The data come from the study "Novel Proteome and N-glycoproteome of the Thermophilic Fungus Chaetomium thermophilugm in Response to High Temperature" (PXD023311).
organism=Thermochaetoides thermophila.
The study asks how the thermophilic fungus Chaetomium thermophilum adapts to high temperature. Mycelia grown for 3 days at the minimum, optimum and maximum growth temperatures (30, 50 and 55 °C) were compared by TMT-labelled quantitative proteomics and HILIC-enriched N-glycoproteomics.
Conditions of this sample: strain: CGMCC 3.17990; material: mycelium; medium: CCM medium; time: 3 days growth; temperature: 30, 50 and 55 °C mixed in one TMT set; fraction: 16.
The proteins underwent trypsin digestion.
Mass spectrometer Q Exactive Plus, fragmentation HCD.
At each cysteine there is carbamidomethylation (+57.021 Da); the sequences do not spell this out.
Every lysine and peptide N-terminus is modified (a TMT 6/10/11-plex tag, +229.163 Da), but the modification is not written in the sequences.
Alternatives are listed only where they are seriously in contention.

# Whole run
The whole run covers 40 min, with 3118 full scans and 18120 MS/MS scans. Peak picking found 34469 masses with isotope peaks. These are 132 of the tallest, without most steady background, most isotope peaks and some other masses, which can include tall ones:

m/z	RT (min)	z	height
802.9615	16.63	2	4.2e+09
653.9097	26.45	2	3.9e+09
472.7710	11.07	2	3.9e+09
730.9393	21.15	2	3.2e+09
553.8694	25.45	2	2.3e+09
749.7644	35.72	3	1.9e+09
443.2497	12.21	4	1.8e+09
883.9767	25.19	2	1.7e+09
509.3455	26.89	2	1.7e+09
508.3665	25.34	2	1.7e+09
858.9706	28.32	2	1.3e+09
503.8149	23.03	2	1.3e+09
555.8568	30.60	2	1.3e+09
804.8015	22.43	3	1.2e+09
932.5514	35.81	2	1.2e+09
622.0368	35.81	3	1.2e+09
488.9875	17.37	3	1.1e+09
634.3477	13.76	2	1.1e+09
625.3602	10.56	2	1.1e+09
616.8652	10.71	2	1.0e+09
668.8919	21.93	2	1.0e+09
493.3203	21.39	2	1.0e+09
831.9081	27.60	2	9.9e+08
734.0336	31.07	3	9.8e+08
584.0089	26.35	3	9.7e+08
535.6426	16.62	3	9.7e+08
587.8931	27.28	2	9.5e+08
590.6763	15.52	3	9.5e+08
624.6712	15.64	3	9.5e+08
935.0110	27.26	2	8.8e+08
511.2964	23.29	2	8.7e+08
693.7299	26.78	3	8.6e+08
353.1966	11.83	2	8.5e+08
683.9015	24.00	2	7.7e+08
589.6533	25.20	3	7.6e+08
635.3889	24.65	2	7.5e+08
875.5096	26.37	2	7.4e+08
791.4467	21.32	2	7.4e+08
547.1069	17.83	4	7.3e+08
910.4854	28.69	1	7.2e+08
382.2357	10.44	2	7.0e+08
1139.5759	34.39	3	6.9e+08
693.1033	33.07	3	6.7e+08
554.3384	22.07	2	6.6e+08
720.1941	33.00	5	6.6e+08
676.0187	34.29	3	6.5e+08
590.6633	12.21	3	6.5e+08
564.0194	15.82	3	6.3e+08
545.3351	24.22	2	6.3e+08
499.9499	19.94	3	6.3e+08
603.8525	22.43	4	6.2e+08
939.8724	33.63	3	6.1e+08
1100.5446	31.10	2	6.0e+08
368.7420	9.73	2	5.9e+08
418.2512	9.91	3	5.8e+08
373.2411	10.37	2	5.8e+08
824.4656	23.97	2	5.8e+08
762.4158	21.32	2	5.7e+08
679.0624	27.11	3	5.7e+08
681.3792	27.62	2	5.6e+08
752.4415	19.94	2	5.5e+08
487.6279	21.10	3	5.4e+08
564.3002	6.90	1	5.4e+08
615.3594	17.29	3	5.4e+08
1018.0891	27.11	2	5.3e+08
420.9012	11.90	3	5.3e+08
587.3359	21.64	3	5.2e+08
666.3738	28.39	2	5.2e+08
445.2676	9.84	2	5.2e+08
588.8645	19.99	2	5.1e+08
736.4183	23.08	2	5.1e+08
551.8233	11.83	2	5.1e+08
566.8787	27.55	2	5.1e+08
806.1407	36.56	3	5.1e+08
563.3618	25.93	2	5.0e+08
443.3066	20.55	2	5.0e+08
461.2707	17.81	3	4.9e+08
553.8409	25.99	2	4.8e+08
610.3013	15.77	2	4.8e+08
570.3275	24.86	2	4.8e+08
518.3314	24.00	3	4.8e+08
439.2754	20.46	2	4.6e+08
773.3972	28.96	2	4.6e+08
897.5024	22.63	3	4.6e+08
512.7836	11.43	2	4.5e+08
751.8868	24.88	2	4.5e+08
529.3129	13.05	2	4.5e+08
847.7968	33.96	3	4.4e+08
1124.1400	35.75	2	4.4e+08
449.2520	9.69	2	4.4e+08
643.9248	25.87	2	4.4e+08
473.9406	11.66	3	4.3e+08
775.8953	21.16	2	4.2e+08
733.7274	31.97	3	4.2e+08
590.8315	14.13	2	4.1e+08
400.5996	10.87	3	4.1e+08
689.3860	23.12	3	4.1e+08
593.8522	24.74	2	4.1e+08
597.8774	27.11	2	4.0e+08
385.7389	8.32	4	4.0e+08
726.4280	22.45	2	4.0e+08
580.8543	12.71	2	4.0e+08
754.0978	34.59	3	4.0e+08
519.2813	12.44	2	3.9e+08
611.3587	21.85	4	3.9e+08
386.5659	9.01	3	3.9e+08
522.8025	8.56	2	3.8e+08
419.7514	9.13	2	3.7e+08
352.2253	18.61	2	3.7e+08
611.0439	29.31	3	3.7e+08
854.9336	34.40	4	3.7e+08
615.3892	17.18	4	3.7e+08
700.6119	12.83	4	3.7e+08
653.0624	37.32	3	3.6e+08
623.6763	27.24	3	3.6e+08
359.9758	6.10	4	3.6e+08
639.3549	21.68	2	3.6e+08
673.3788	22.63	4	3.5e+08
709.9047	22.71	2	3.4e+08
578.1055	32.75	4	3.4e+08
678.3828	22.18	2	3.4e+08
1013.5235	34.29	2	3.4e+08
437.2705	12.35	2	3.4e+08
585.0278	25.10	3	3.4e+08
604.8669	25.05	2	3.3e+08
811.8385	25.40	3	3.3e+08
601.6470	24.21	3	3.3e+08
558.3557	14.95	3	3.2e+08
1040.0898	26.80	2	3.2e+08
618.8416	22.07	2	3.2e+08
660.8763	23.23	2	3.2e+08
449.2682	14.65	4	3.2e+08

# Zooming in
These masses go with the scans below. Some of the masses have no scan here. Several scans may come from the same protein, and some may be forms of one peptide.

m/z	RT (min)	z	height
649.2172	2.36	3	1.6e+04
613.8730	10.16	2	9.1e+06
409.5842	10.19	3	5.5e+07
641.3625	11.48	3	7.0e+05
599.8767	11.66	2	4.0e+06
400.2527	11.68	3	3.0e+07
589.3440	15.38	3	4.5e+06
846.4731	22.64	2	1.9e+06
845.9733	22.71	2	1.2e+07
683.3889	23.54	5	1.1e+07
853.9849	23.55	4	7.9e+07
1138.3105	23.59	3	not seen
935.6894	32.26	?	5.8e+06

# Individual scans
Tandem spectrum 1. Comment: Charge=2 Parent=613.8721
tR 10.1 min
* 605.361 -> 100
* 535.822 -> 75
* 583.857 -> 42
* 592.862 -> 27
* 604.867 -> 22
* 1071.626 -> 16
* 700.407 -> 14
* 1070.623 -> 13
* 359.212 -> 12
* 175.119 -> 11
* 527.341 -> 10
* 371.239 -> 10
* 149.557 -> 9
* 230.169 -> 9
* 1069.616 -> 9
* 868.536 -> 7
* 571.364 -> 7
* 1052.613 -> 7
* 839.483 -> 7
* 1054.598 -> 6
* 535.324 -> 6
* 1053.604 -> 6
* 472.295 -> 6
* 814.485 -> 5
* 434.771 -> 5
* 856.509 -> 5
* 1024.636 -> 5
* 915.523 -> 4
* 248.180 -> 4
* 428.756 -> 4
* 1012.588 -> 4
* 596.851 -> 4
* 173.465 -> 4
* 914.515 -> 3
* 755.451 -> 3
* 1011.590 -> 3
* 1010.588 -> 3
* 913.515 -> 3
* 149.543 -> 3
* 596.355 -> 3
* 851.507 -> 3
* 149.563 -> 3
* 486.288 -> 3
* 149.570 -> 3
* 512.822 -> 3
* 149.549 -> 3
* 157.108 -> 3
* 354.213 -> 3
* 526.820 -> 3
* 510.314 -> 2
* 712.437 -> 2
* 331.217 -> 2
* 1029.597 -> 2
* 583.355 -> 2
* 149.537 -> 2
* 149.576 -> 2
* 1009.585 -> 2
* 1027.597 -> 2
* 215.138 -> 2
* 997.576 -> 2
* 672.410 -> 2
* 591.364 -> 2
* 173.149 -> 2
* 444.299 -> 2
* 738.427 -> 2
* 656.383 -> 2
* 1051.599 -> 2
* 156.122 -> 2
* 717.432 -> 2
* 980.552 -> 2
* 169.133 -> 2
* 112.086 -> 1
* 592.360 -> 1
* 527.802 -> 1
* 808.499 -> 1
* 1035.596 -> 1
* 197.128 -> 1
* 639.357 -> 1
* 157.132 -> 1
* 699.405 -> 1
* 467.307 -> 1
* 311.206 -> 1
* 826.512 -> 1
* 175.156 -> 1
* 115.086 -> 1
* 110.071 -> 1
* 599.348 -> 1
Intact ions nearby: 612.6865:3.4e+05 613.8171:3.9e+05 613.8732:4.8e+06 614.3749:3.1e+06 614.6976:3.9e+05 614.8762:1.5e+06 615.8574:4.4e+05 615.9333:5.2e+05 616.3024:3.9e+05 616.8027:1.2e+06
Annotation: y1 +R (175.119), y3 +PV (371.239), y4 +R (527.341), y5 +E (656.383), y6 +V (755.451), y7 +I (868.536), y7++ (434.771), b1 +E (359.212), b2 +I (472.295), b3 +V (571.364), b4 +E (700.407), b5 +R (856.509), b5++ (428.756), b7++ +PV (526.820), y1-H2O (157.108), y3-NH3 (354.213), y4-NH3 (510.314), y5-NH3 (639.357), y6-NH3 (738.427), y7-NH3 (851.507), b5-NH3 (839.483), b7-NH3 (1035.596), a1 (331.217), a2 (444.299), a4 (672.410), precursor-H2O++ (604.867), precursor-NH3++ (605.361), int(PV-CO) (169.133), int(PV) (197.128), immonium R-NH3 (112.086), tag ion (230.169)
Peptide call: EIVERPVR, 0.99
Protein: DUF8035 domain-containing protein (CTHT_0014550, G0S1R6, Chaetomium thermophilum)

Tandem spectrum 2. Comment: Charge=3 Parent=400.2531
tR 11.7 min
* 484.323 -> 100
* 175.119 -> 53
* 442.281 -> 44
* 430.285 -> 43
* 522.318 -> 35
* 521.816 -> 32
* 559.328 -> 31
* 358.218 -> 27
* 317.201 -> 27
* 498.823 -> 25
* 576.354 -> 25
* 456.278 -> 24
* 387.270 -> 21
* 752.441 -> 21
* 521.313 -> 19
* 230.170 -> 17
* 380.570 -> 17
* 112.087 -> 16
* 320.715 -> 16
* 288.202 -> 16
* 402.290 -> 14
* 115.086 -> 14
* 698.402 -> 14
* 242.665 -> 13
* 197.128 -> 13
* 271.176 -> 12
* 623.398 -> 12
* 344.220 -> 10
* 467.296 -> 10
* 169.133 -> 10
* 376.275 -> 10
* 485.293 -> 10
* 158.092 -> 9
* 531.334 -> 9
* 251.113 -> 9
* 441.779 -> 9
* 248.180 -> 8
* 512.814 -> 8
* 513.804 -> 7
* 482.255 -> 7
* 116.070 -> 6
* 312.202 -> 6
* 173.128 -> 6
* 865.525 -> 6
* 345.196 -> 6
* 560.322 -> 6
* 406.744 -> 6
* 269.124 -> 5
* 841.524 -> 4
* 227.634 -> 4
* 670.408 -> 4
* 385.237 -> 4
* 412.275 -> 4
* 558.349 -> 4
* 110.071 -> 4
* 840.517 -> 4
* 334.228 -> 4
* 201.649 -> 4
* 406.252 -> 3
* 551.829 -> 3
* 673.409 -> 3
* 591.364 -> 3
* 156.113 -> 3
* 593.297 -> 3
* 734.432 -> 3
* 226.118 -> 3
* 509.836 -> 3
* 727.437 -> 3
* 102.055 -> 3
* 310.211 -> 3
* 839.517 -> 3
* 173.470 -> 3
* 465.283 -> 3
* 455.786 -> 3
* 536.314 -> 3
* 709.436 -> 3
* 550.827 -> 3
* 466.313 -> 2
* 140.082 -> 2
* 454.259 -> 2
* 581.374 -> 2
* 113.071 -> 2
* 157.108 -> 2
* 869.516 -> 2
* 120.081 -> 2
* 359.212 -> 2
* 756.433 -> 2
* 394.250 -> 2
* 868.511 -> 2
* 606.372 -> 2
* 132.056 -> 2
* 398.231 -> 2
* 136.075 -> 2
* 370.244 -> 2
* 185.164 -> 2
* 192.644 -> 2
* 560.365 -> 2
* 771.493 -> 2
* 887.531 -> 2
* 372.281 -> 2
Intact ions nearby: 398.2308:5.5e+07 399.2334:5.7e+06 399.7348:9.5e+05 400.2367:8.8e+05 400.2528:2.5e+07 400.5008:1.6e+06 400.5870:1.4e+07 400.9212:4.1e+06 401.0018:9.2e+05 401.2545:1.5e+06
Annotation: y1 +R (175.119), y2 +I (288.202), y3 +V (387.270), y4 +P (484.323), y4++ (242.665), y5++ +R (320.715), y6++ +E (385.237), y7++ +I (441.779), b1 +S (317.201), b2 +I (430.285), b3 +E (559.328), b4++ +R (358.218), b5++ +P (406.744), b6++ +V (456.278), y1-H2O (157.108), y1-NH3 (158.092), y2-NH3 (271.176), y3-NH3 (370.244), y4-H2O (466.313), y4-NH3 (467.296), y5-NH3 (623.398), y5-NH3++ (312.202), y6-NH3 (752.441), y7-NH3 (865.525), b2-H2O (412.275), b4-NH3 (698.402), b5-NH3++ (398.231), a2 (402.290), a3 (531.334), precursor-H2O+++ (394.250), int(PV-CO) (169.133), int(PV) (197.128), int(PVI) (310.211), immonium E (102.055), immonium R-NH3 (112.087), tag ion (230.170)
Peptide call: SIERPVIR, 0.99
Protein: DUF8035 domain-containing protein (CTHT_0014550, G0S1R6, Chaetomium thermophilum)

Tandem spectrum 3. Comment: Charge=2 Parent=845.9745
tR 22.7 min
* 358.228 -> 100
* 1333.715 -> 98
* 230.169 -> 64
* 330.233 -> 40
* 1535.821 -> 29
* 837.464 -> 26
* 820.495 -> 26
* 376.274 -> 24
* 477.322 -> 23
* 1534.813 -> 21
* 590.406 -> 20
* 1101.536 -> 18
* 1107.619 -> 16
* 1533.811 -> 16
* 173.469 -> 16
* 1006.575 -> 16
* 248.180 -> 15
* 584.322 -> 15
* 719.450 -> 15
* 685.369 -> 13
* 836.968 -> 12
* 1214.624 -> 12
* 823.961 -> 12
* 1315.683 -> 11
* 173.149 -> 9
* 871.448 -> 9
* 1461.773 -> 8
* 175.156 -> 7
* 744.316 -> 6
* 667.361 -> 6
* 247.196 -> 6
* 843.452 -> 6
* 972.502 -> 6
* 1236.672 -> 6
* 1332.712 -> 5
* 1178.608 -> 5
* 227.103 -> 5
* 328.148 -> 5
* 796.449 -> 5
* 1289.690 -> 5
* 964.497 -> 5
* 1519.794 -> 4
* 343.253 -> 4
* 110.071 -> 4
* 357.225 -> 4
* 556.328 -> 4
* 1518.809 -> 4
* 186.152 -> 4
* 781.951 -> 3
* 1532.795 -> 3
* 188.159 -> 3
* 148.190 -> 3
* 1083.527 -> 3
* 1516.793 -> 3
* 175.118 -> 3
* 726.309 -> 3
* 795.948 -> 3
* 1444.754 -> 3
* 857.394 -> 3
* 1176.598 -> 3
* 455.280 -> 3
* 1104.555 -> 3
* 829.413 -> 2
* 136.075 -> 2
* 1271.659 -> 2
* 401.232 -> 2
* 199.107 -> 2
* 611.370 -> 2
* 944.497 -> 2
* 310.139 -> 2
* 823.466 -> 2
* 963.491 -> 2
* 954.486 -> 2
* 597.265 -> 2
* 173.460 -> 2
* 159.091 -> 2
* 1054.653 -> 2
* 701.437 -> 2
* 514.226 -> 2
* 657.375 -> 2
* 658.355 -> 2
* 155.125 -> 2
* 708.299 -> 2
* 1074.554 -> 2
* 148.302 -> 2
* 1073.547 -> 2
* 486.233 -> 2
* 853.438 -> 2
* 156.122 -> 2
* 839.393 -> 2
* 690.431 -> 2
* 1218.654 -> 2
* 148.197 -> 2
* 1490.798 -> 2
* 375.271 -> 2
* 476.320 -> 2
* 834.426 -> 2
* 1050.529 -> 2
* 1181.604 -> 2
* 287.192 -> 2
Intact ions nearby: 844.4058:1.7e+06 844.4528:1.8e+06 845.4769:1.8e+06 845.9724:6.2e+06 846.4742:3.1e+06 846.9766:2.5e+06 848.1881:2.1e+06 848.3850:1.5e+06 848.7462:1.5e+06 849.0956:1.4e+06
Annotation: y1 +K (376.274), y2 +T (477.322), y3 +I (590.406), y4 +E (719.450), y5 +T (820.495), y6 +W (1006.575), y7 +T (1107.619), y8 +E (1236.672), y9 +P (1333.715), y9++ (667.361), b1 +Q (358.228), b2 +P (455.280), b3 +E (584.322), b4 +T (685.369), b5 +W (871.448), b6 +T (972.502), b7 +E (1101.536), b8 +I (1214.624), y4-H2O (701.437), y8-H2O (1218.654), y9-H2O++ (658.355), b5-H2O (853.438), b6-H2O (954.486), b7-H2O (1083.527), a1 (330.233), a3 (556.328), a4 (657.375), a5 (843.452), a6 (944.497), a7 (1073.547), precursor-H2O++ (836.968), precursor-NH3++ (837.464), int(PE-CO) (199.107), int(PE) (227.103), int(PET-H2O) (310.139), int(PET) (328.148), int(PETW) (514.226), int(PETWTE) (744.316), immonium W (159.091), tag ion (230.169), a7 iso1 (1074.554)
Peptide call: QPETWTEITK, 0.99
Protein: DUF8035 domain-containing protein (CTHT_0014550, G0S1R6, Chaetomium thermophilum)

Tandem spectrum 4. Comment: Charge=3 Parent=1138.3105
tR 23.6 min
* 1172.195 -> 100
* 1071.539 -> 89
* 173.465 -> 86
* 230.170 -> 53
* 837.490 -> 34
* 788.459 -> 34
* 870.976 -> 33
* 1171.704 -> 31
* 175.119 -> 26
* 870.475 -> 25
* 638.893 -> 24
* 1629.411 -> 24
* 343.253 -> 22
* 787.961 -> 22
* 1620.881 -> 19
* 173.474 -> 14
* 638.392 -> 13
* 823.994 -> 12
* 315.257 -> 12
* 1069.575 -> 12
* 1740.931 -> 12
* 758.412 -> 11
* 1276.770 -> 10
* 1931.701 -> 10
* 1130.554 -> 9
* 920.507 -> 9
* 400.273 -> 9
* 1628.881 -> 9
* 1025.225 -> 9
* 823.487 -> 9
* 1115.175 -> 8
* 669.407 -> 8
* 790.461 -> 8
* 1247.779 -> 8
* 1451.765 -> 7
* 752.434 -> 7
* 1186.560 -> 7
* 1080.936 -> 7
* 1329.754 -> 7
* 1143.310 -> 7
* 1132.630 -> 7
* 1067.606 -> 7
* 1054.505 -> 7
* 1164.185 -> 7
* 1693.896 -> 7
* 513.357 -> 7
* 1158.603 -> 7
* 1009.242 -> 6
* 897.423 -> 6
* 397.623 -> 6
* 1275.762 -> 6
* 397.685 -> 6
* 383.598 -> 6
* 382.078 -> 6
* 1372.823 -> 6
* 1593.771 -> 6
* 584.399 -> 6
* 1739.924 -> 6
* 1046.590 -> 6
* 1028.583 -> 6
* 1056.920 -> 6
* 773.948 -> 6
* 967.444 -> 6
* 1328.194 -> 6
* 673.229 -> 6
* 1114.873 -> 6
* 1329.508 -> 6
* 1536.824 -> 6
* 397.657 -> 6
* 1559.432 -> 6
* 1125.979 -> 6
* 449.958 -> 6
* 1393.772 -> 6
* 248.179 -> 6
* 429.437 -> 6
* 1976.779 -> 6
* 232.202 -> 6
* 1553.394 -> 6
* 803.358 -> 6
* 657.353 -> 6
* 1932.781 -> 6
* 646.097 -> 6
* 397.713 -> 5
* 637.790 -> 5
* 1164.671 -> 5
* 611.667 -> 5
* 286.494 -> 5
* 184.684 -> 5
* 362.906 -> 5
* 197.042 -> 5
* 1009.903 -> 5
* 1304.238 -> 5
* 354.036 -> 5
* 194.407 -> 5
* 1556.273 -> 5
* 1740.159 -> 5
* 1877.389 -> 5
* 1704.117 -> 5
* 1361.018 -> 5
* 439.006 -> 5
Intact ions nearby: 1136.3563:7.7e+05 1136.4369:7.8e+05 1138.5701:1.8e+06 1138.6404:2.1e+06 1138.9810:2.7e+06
Annotation: y1 +R (175.119), y8 (758.412), y11 +PSE (1071.539), y12 +D (1186.560), y15 +PVK (1739.924), y15++ (870.475), y19++ (1069.575), y22++ +YQK (1393.772), b1 +I (343.253), b2 +G (400.273), b3 +I (513.357), b5 +NY (790.461), b7 +QK (1275.762), b7++ (638.392), b8 +P (1372.823), b9++ +M (752.434), b10++ +A (787.961), b11++ +V (837.490), b15++ (1171.704), y11-NH3 (1054.505), b24-H2O++ (1553.394), a1 (315.257), a7 (1247.779), precursor-NH3+++ (1132.630), int(PVKD) (669.407), tag ion (230.170), b10++ iso1 (788.459), y15++ iso1 (870.976), b7 iso1 (1276.770), y15 iso1 (1740.931)
Peptide call: IGINYQKPMAVPVKDPSEGGLAAVDR, 0.99
Protein: Tubulin alpha chain (CTHT_0073290, G0SHT4, Chaetomium thermophilum)

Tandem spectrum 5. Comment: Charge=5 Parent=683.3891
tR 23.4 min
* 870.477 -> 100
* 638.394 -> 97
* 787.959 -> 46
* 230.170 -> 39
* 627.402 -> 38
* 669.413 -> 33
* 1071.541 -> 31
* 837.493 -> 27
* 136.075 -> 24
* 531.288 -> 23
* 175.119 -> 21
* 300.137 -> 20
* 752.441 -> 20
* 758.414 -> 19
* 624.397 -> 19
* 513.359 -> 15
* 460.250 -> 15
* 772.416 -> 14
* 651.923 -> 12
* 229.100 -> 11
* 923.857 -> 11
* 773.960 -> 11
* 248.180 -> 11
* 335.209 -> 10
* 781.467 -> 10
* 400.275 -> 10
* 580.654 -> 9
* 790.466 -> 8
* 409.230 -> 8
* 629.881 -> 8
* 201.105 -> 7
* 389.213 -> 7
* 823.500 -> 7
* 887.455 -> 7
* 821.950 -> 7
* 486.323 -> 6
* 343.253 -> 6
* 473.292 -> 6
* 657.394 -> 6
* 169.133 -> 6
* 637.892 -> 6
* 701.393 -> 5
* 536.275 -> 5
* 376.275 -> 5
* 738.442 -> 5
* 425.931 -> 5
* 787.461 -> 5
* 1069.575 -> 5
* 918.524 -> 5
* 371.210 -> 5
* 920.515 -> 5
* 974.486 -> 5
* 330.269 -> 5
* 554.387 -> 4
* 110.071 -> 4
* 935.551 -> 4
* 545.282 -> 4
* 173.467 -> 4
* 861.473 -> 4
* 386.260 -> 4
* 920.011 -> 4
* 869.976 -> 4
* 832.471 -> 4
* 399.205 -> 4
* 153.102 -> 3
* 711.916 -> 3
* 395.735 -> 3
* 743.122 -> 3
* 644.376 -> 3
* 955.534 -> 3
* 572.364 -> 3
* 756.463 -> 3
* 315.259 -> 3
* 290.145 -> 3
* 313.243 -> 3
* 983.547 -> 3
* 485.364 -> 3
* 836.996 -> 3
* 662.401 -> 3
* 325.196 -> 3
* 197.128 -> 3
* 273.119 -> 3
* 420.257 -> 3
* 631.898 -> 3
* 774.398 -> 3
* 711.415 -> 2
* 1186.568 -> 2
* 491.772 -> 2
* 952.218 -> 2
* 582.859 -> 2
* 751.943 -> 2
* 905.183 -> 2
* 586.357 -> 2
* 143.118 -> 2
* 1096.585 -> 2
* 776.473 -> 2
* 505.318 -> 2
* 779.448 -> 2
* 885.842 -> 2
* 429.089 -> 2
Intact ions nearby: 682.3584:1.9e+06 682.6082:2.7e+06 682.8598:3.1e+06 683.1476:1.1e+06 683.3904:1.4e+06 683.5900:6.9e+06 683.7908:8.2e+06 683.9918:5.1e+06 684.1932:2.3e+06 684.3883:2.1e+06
The same neutral mass as scan 4, in a different charge state and at about the same time. Recurring here: scan 4's b10++, b11++, y1, y8, y11, y12, y15++ and y19++.
Annotation: y1 +R (175.119), y2 +D (290.145), y3 +V (389.213), y4 +A (460.250), y5 +A (531.288), y6 +L (644.376), y7 +G (701.393), y8 +G (758.414), y9 +E (887.455), y10 +S (974.486), y11 +P (1071.541), y11++ (536.275), y12 +D (1186.568), y13++ +K (772.416), y14++ +V (821.950), y15++ +P (870.477), y15+++ (580.654), y16++ +V (920.011), y17++ +A (955.534), y19++ +PM (1069.575), y20+++ +K (832.471), b1 +I (343.253), b2 +G (400.275), b3 +I (513.359), b4 +N (627.402), b5 +Y (790.466), b6 +Q (918.524), b7++ +K (638.394), b9++ +PM (752.441), b10++ +A (787.959), b11++ +V (837.493), b13++ +PV (935.551), b14+++ +K (743.122), b15+++ +D (781.467), b18+++ +PSE (885.842), b20+++ +GG (923.857), y2-NH3 (273.119), y15-H2O++ (861.473), b7-NH3++ (629.881), b10-NH3++ (779.448), a1 (315.259), a3 (485.364), int(VP-CO) (169.133), int(VP) (197.128), int(PM-CO) (201.105), int(PM) (229.100), int(PMA) (300.137), int(PMAV) (399.205), int(KD) (473.292), int(QK) (486.323), int(PVK) (554.387), int(KPM) (586.357), int(KPMA) (657.394), int(PVKD) (669.413), immonium Y (136.075), tag ion (230.170), y16++ iso1 (920.515)
Peptide call: IGINYQKPMAVPVKDPSEGGLAAVDR, 0.99
Protein: Tubulin alpha chain (CTHT_0073290, G0SHT4, Chaetomium thermophilum)

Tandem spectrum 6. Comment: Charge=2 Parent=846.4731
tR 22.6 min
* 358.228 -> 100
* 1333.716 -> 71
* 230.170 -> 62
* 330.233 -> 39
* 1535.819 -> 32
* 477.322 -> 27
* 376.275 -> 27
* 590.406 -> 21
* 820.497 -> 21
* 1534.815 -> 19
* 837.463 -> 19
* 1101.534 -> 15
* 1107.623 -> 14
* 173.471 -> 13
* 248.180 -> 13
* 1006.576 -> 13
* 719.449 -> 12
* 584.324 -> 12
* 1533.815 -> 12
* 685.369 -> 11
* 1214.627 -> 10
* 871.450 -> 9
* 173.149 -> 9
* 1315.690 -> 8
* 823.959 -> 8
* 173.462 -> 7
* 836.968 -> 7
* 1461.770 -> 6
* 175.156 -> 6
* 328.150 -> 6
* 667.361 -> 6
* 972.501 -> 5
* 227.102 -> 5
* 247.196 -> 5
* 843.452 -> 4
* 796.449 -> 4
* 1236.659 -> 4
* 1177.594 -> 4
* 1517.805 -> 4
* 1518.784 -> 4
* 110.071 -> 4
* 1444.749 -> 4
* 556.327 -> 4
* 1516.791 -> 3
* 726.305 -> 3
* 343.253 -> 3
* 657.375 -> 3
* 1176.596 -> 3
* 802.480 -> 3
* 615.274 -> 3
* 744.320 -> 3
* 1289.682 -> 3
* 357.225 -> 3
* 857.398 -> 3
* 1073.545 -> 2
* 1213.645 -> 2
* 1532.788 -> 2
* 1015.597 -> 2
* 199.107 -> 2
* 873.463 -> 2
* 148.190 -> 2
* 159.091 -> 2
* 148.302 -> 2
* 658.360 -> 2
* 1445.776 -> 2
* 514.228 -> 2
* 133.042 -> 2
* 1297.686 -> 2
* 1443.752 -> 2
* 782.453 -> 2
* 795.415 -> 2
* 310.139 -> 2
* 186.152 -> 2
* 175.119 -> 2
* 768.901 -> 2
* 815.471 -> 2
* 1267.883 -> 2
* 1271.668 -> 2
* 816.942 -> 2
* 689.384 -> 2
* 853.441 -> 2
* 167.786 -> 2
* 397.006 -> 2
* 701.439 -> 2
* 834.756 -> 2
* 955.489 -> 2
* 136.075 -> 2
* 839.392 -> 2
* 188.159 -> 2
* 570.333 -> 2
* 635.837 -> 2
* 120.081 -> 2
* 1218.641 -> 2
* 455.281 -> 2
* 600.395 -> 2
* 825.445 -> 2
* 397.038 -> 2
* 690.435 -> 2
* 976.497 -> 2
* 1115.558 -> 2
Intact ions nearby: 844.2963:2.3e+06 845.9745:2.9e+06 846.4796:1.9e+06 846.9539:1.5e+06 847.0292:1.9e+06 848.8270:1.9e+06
Annotation: y1 +K (376.275), y2 +T (477.322), y3 +I (590.406), y4 +E (719.449), y5 +T (820.497), y6 +W (1006.576), y7 +T (1107.623), y8 +E (1236.659), y9 +P (1333.716), y9++ (667.361), b1 +Q (358.228), b2 +P (455.281), b3 +E (584.324), b4 +T (685.369), b5 +W (871.450), b6 +T (972.501), b7 +E (1101.534), b8 +I (1214.627), y4-H2O (701.439), y5-H2O (802.480), y9-H2O++ (658.360), b5-H2O (853.441), a1 (330.233), a3 (556.327), a4 (657.375), a5 (843.452), a7 (1073.545), precursor-H2O++ (836.968), precursor-NH3++ (837.463), int(PE-CO) (199.107), int(PE) (227.102), int(PET-H2O) (310.139), int(PET) (328.150), int(PETW) (514.228), int(PETWT) (615.274), int(PETWTE) (744.320), immonium W (159.091), tag ion (230.170)
Peptide call: QPETWTEITK via the M+1 peak, 0.99
Protein: DUF8035 domain-containing protein (CTHT_0014550, G0S1R6, Chaetomium thermophilum)

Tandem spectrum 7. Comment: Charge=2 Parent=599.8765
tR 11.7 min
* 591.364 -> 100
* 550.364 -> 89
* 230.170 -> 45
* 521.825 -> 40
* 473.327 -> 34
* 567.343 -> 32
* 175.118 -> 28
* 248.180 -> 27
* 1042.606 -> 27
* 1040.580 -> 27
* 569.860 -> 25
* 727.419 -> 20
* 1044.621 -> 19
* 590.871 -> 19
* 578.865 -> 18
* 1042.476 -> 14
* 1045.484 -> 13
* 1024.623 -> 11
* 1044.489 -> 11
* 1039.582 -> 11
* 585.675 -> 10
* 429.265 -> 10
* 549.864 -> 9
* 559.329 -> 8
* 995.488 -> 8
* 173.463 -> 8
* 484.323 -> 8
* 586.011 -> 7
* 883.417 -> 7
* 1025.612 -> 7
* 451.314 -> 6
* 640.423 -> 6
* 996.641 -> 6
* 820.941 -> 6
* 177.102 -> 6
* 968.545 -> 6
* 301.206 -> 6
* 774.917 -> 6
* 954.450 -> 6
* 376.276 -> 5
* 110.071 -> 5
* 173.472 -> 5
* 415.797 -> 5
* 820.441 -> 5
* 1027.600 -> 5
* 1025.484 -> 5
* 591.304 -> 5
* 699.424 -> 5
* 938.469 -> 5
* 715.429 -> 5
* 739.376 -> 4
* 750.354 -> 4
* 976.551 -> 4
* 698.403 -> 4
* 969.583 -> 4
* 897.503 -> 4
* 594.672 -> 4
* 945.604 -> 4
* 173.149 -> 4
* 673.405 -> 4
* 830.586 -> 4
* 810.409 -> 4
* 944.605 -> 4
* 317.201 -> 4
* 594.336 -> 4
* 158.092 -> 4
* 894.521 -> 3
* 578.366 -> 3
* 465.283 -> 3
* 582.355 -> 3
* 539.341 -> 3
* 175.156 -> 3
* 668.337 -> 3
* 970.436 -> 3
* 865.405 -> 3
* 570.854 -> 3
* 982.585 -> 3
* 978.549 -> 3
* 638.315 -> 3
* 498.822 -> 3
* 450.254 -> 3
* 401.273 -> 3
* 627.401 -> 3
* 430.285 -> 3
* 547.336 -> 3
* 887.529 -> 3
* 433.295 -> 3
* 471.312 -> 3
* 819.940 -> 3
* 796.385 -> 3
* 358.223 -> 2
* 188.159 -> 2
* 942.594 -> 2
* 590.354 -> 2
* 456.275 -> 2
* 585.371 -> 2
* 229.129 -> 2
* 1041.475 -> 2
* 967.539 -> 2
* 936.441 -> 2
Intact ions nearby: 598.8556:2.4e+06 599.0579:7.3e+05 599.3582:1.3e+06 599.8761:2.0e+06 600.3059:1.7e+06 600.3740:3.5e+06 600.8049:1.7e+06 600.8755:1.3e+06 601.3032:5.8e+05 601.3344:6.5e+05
Same neutral mass as scan 2, in a different charge state and at about the same time. Shared peaks include that scan's b1, b2, b3, b6++, y1 and y4.
Annotation: y1 +R (175.118), y4 +PVI (484.323), y5 +R (640.423), b1 +S (317.201), b2 +I (430.285), b3 +E (559.329), b4 +R (715.429), b6++ +PV (456.275), b7 +I (1024.623), y1-NH3 (158.092), b4-NH3 (698.403), b6-NH3 (894.521), a7 (996.641), precursor-H2O++ (590.871), precursor-NH3++ (591.364), tag ion (230.170)
Peptide call: SIERPVIR, 0.98
Protein: DUF8035 domain-containing protein (CTHT_0014550, G0S1R6, Chaetomium thermophilum)

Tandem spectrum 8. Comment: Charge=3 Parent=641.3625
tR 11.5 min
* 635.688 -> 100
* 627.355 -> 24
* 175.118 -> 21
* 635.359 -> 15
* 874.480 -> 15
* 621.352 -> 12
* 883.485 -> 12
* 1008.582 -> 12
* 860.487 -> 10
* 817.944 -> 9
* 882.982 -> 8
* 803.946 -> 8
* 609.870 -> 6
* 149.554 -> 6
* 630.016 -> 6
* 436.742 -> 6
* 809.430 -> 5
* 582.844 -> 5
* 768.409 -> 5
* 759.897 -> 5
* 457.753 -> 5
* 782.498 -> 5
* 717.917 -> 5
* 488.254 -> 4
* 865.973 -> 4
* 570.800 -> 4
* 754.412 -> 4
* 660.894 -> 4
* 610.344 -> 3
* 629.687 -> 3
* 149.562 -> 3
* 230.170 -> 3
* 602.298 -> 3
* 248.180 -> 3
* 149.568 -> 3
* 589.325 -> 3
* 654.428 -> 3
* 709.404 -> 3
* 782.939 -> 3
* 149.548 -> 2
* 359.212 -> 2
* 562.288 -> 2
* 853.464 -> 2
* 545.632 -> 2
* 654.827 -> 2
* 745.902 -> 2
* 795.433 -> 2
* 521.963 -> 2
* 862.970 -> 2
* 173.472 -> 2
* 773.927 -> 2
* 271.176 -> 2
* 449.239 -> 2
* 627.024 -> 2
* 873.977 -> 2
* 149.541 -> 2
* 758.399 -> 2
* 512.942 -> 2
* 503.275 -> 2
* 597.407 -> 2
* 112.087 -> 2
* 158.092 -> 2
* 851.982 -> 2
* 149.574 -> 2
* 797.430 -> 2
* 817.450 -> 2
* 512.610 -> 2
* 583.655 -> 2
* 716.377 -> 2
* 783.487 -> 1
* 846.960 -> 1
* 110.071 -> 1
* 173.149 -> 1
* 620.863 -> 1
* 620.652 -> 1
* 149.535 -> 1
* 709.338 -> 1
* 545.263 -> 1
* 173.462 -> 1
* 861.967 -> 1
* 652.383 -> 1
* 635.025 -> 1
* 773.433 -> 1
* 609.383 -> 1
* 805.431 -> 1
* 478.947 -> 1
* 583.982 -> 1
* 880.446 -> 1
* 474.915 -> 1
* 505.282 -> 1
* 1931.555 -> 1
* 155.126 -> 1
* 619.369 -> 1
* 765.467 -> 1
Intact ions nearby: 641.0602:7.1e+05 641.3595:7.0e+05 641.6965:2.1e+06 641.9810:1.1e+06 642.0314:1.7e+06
Annotation: y1 +R (175.118), y5 (597.407), y6 +G (654.428), y9 +PEQ (1008.582), y10++ +R (582.844), y11++ +R (660.894), y12++ +N (717.917), y12+++ (478.947), y13+++ +E (521.963), b1 +E (359.212), b2 +E (488.254), b3 +N (602.298), b4 +R (758.399), b5++ +R (457.753), b7++ +PE (570.800), b11++ (768.409), b12++ +V (817.944), b13++ +L (874.480), y1-NH3 (158.092), y2-NH3 (271.176), y7-NH3 (765.467), y11-NH3++ (652.383), y12-NH3++ (709.404), y13-H2O++ (773.433), y13-NH3++ (773.927), b5-NH3++ (449.239), b7-NH3++ (562.288), b9-NH3++ (654.827), b11-NH3++ (759.897), b12-NH3++ (809.430), b13-NH3++ (865.973), precursor-H2O+++ (635.359), precursor-NH3+++ (635.688), immonium R-NH3 (112.087), tag ion (230.170)
Peptide call: EENRRPEQGPLVLR, 0.99
Protein: DUF8035 domain-containing protein (CTHT_0014550, G0S1R6, Chaetomium thermophilum)

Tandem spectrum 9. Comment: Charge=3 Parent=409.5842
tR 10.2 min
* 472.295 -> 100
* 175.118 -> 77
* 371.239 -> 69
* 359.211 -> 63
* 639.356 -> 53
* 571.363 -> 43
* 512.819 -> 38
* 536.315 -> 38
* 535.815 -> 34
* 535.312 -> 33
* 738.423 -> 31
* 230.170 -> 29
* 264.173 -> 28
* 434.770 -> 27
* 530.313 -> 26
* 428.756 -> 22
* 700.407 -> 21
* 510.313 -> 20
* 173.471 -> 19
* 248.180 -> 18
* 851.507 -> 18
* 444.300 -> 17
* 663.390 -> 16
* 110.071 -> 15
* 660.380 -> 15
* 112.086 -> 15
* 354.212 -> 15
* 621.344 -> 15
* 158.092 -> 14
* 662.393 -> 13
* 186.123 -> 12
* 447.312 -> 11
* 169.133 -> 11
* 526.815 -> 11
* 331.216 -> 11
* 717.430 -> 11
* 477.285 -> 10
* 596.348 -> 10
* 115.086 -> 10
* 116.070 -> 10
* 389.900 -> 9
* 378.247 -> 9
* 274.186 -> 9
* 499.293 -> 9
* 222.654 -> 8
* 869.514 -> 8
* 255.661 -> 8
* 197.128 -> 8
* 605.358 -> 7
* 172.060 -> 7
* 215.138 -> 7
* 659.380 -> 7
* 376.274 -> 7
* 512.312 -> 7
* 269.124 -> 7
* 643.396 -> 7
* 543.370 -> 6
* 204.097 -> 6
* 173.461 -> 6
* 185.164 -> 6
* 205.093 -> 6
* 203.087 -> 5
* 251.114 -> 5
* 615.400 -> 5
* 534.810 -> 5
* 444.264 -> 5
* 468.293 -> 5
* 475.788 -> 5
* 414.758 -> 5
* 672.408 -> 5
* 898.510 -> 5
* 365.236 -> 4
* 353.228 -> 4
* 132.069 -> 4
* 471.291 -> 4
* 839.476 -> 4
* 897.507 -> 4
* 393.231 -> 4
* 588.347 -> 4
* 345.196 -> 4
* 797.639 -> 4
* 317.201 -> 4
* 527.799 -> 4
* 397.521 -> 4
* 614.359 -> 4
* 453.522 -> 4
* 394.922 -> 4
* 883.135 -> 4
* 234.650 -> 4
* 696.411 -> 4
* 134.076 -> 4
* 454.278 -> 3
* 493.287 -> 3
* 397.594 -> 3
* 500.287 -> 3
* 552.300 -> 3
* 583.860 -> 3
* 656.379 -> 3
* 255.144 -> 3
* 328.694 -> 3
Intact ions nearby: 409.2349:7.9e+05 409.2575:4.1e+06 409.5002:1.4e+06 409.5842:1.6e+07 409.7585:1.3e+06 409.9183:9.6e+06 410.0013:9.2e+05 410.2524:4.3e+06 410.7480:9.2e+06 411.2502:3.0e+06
Same neutral mass as scan 1, in a different charge state and at about the same time. Shared peaks include scan 1's b3, b4, b5++, b7++, y1, y3, y5 and y7++.
Annotation: y1 +R (175.118), y2 +V (274.186), y3 +P (371.239), y3++ (186.123), y4++ +R (264.173), y5 +E (656.379), y5++ (328.694), y7++ +IV (434.770), b1 +E (359.211), b2 +I (472.295), b3 +V (571.363), b4 +E (700.407), b5++ +R (428.756), b6++ +P (477.285), b7++ +V (526.815), y1-NH3 (158.092), y3-H2O (353.228), y3-NH3 (354.212), y4-NH3 (510.313), y4-NH3++ (255.661), y5-NH3 (639.356), y6-NH3 (738.423), y7-NH3 (851.507), b5-NH3 (839.476), a1 (331.216), a2 (444.300), a3 (543.370), a4 (672.408), int(PV-CO) (169.133), int(PV) (197.128), immonium R-NH3 (112.086), tag ion (230.170)
Peptide call: EIVERPVR, 0.99
Protein: DUF8035 domain-containing protein (CTHT_0014550, G0S1R6, Chaetomium thermophilum)

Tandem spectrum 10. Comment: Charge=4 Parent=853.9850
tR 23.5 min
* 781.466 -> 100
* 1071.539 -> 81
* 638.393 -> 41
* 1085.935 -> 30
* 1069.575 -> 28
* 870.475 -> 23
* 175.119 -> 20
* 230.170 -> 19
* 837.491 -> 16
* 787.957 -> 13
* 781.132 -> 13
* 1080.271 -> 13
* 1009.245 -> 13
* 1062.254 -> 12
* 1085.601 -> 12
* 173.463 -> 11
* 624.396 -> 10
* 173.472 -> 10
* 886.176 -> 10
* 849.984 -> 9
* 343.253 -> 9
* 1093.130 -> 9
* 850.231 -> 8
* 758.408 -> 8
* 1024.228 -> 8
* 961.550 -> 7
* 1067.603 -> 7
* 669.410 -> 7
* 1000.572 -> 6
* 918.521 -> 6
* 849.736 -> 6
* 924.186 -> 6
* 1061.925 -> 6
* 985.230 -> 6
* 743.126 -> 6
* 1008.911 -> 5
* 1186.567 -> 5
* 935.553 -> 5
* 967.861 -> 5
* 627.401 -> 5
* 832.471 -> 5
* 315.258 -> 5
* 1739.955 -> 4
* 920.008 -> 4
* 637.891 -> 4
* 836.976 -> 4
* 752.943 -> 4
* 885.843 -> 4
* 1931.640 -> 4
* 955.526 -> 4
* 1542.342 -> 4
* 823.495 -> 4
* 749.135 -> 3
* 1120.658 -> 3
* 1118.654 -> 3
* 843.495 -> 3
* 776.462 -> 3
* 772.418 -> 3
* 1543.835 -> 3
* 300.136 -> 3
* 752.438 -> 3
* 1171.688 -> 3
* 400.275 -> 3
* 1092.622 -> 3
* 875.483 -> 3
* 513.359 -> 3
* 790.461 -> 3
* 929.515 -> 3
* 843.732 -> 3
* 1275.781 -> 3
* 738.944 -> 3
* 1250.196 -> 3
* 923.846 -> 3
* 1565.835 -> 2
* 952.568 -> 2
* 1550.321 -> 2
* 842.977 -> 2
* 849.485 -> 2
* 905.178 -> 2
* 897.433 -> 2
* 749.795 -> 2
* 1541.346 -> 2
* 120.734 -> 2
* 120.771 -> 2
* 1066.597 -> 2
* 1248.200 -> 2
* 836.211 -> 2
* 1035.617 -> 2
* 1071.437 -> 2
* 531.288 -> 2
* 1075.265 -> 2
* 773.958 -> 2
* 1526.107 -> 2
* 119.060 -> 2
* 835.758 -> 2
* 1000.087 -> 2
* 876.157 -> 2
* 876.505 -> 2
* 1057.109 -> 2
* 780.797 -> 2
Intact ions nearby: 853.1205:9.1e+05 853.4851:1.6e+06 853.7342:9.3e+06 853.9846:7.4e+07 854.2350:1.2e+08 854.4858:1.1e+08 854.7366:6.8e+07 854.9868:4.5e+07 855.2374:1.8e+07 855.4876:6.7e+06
The same neutral mass as scan 4, in a different charge state and at about the same time. Shared peaks include scan 4's b15++, y1, y8, y11, y12, y15, y15++ and y19++.
Annotation: y1 +R (175.119), y5 (531.288), y8 +GGL (758.408), y11 +PSE (1071.539), y12 +D (1186.567), y13 +K (1543.835), y13++ (772.418), y15 +PV (1739.955), y15++ (870.475), y16++ +V (920.008), y17++ +A (955.526), y19++ +PM (1069.575), y20++ +K (1248.200), y20+++ (832.471), y22+++ +YQ (929.515), y25+++ +GIN (1024.228), b1 +I (343.253), b2 +G (400.275), b3 +I (513.359), b4 +N (627.401), b5 +Y (790.461), b6 +Q (918.521), b7 +K (1275.781), b7++ (638.393), b9++ +PM (752.438), b10++ +A (787.957), b11++ +V (837.491), b13++ +PV (935.553), b14+++ +K (743.126), b15++ +D (1171.688), b15+++ (781.466), b18+++ +PSE (885.843), b20+++ +GG (923.846), b21+++ +L (961.550), b22+++ +A (985.230), b23+++ +A (1008.911), b25+++ +VD (1080.271), a1 (315.258), precursor-H2O++++ (849.485), precursor-NH3++++ (849.736), int(PMA) (300.136), int(PVKD) (669.410), tag ion (230.170), b9++ iso1 (752.943), precursor-NH3++++ iso1 (849.984), precursor-NH3++++ iso2 (850.231), b18+++ iso1 (886.176), b20+++ iso1 (924.186), b23+++ iso1 (1009.245)
Peptide call: IGINYQKPMAVPVKDPSEGGLAAVDR, 0.99
Protein: Tubulin alpha chain (CTHT_0073290, G0SHT4, Chaetomium thermophilum)

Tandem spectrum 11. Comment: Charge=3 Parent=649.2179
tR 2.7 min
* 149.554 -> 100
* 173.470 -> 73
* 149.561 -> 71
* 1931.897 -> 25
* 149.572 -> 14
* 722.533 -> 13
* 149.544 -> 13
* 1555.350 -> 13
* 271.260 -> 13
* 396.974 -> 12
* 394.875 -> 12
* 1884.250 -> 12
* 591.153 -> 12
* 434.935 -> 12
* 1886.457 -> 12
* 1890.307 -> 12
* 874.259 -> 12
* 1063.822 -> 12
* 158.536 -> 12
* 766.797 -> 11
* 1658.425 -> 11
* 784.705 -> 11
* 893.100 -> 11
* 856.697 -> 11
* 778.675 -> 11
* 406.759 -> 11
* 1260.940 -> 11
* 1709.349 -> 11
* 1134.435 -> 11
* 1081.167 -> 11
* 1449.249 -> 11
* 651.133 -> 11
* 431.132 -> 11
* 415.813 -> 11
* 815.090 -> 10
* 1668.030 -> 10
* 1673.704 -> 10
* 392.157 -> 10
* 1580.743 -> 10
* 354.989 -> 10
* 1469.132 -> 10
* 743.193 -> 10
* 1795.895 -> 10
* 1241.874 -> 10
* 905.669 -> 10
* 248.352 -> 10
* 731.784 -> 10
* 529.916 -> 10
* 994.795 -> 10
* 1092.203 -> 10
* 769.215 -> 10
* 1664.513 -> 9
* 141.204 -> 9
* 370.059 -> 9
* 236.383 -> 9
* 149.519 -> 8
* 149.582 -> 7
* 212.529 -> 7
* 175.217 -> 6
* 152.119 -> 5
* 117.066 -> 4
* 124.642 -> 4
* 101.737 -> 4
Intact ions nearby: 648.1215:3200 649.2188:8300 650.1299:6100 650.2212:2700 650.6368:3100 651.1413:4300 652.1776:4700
Annotation: -
Peptide call: no reliable match

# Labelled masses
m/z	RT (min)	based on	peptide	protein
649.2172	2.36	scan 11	unknown	-
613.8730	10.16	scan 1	EIVERPVR	DUF8035 domain-containing protein (G0S1R6)
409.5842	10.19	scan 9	EIVERPVR	DUF8035 domain-containing protein (G0S1R6)
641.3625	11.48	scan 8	EENRRPEQGPLVLR	DUF8035 domain-containing protein (G0S1R6)
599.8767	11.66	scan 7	SIERPVIR	DUF8035 domain-containing protein (G0S1R6)
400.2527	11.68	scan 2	SIERPVIR	DUF8035 domain-containing protein (G0S1R6)
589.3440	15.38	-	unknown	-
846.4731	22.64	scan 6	QPETWTEITK via the M+1 peak	DUF8035 domain-containing protein (G0S1R6)
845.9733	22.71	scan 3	QPETWTEITK	DUF8035 domain-containing protein (G0S1R6)
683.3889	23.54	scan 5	IGINYQKPMAVPVKDPSEGGLAAVDR	Tubulin alpha chain (G0SHT4)
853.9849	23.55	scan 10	IGINYQKPMAVPVKDPSEGGLAAVDR	Tubulin alpha chain (G0SHT4)
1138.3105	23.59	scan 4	IGINYQKPMAVPVKDPSEGGLAAVDR	Tubulin alpha chain (G0SHT4)
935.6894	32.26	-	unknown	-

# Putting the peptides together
- Scans 1, 2, 3, 6, 7, 8 and 9: 4 peptides of DUF8035 domain-containing protein (CTHT_0014550, G0S1R6, Chaetomium thermophilum). These scans cover residues 45-58, 63-70, 228-235 and 424-433 of its 562 residues.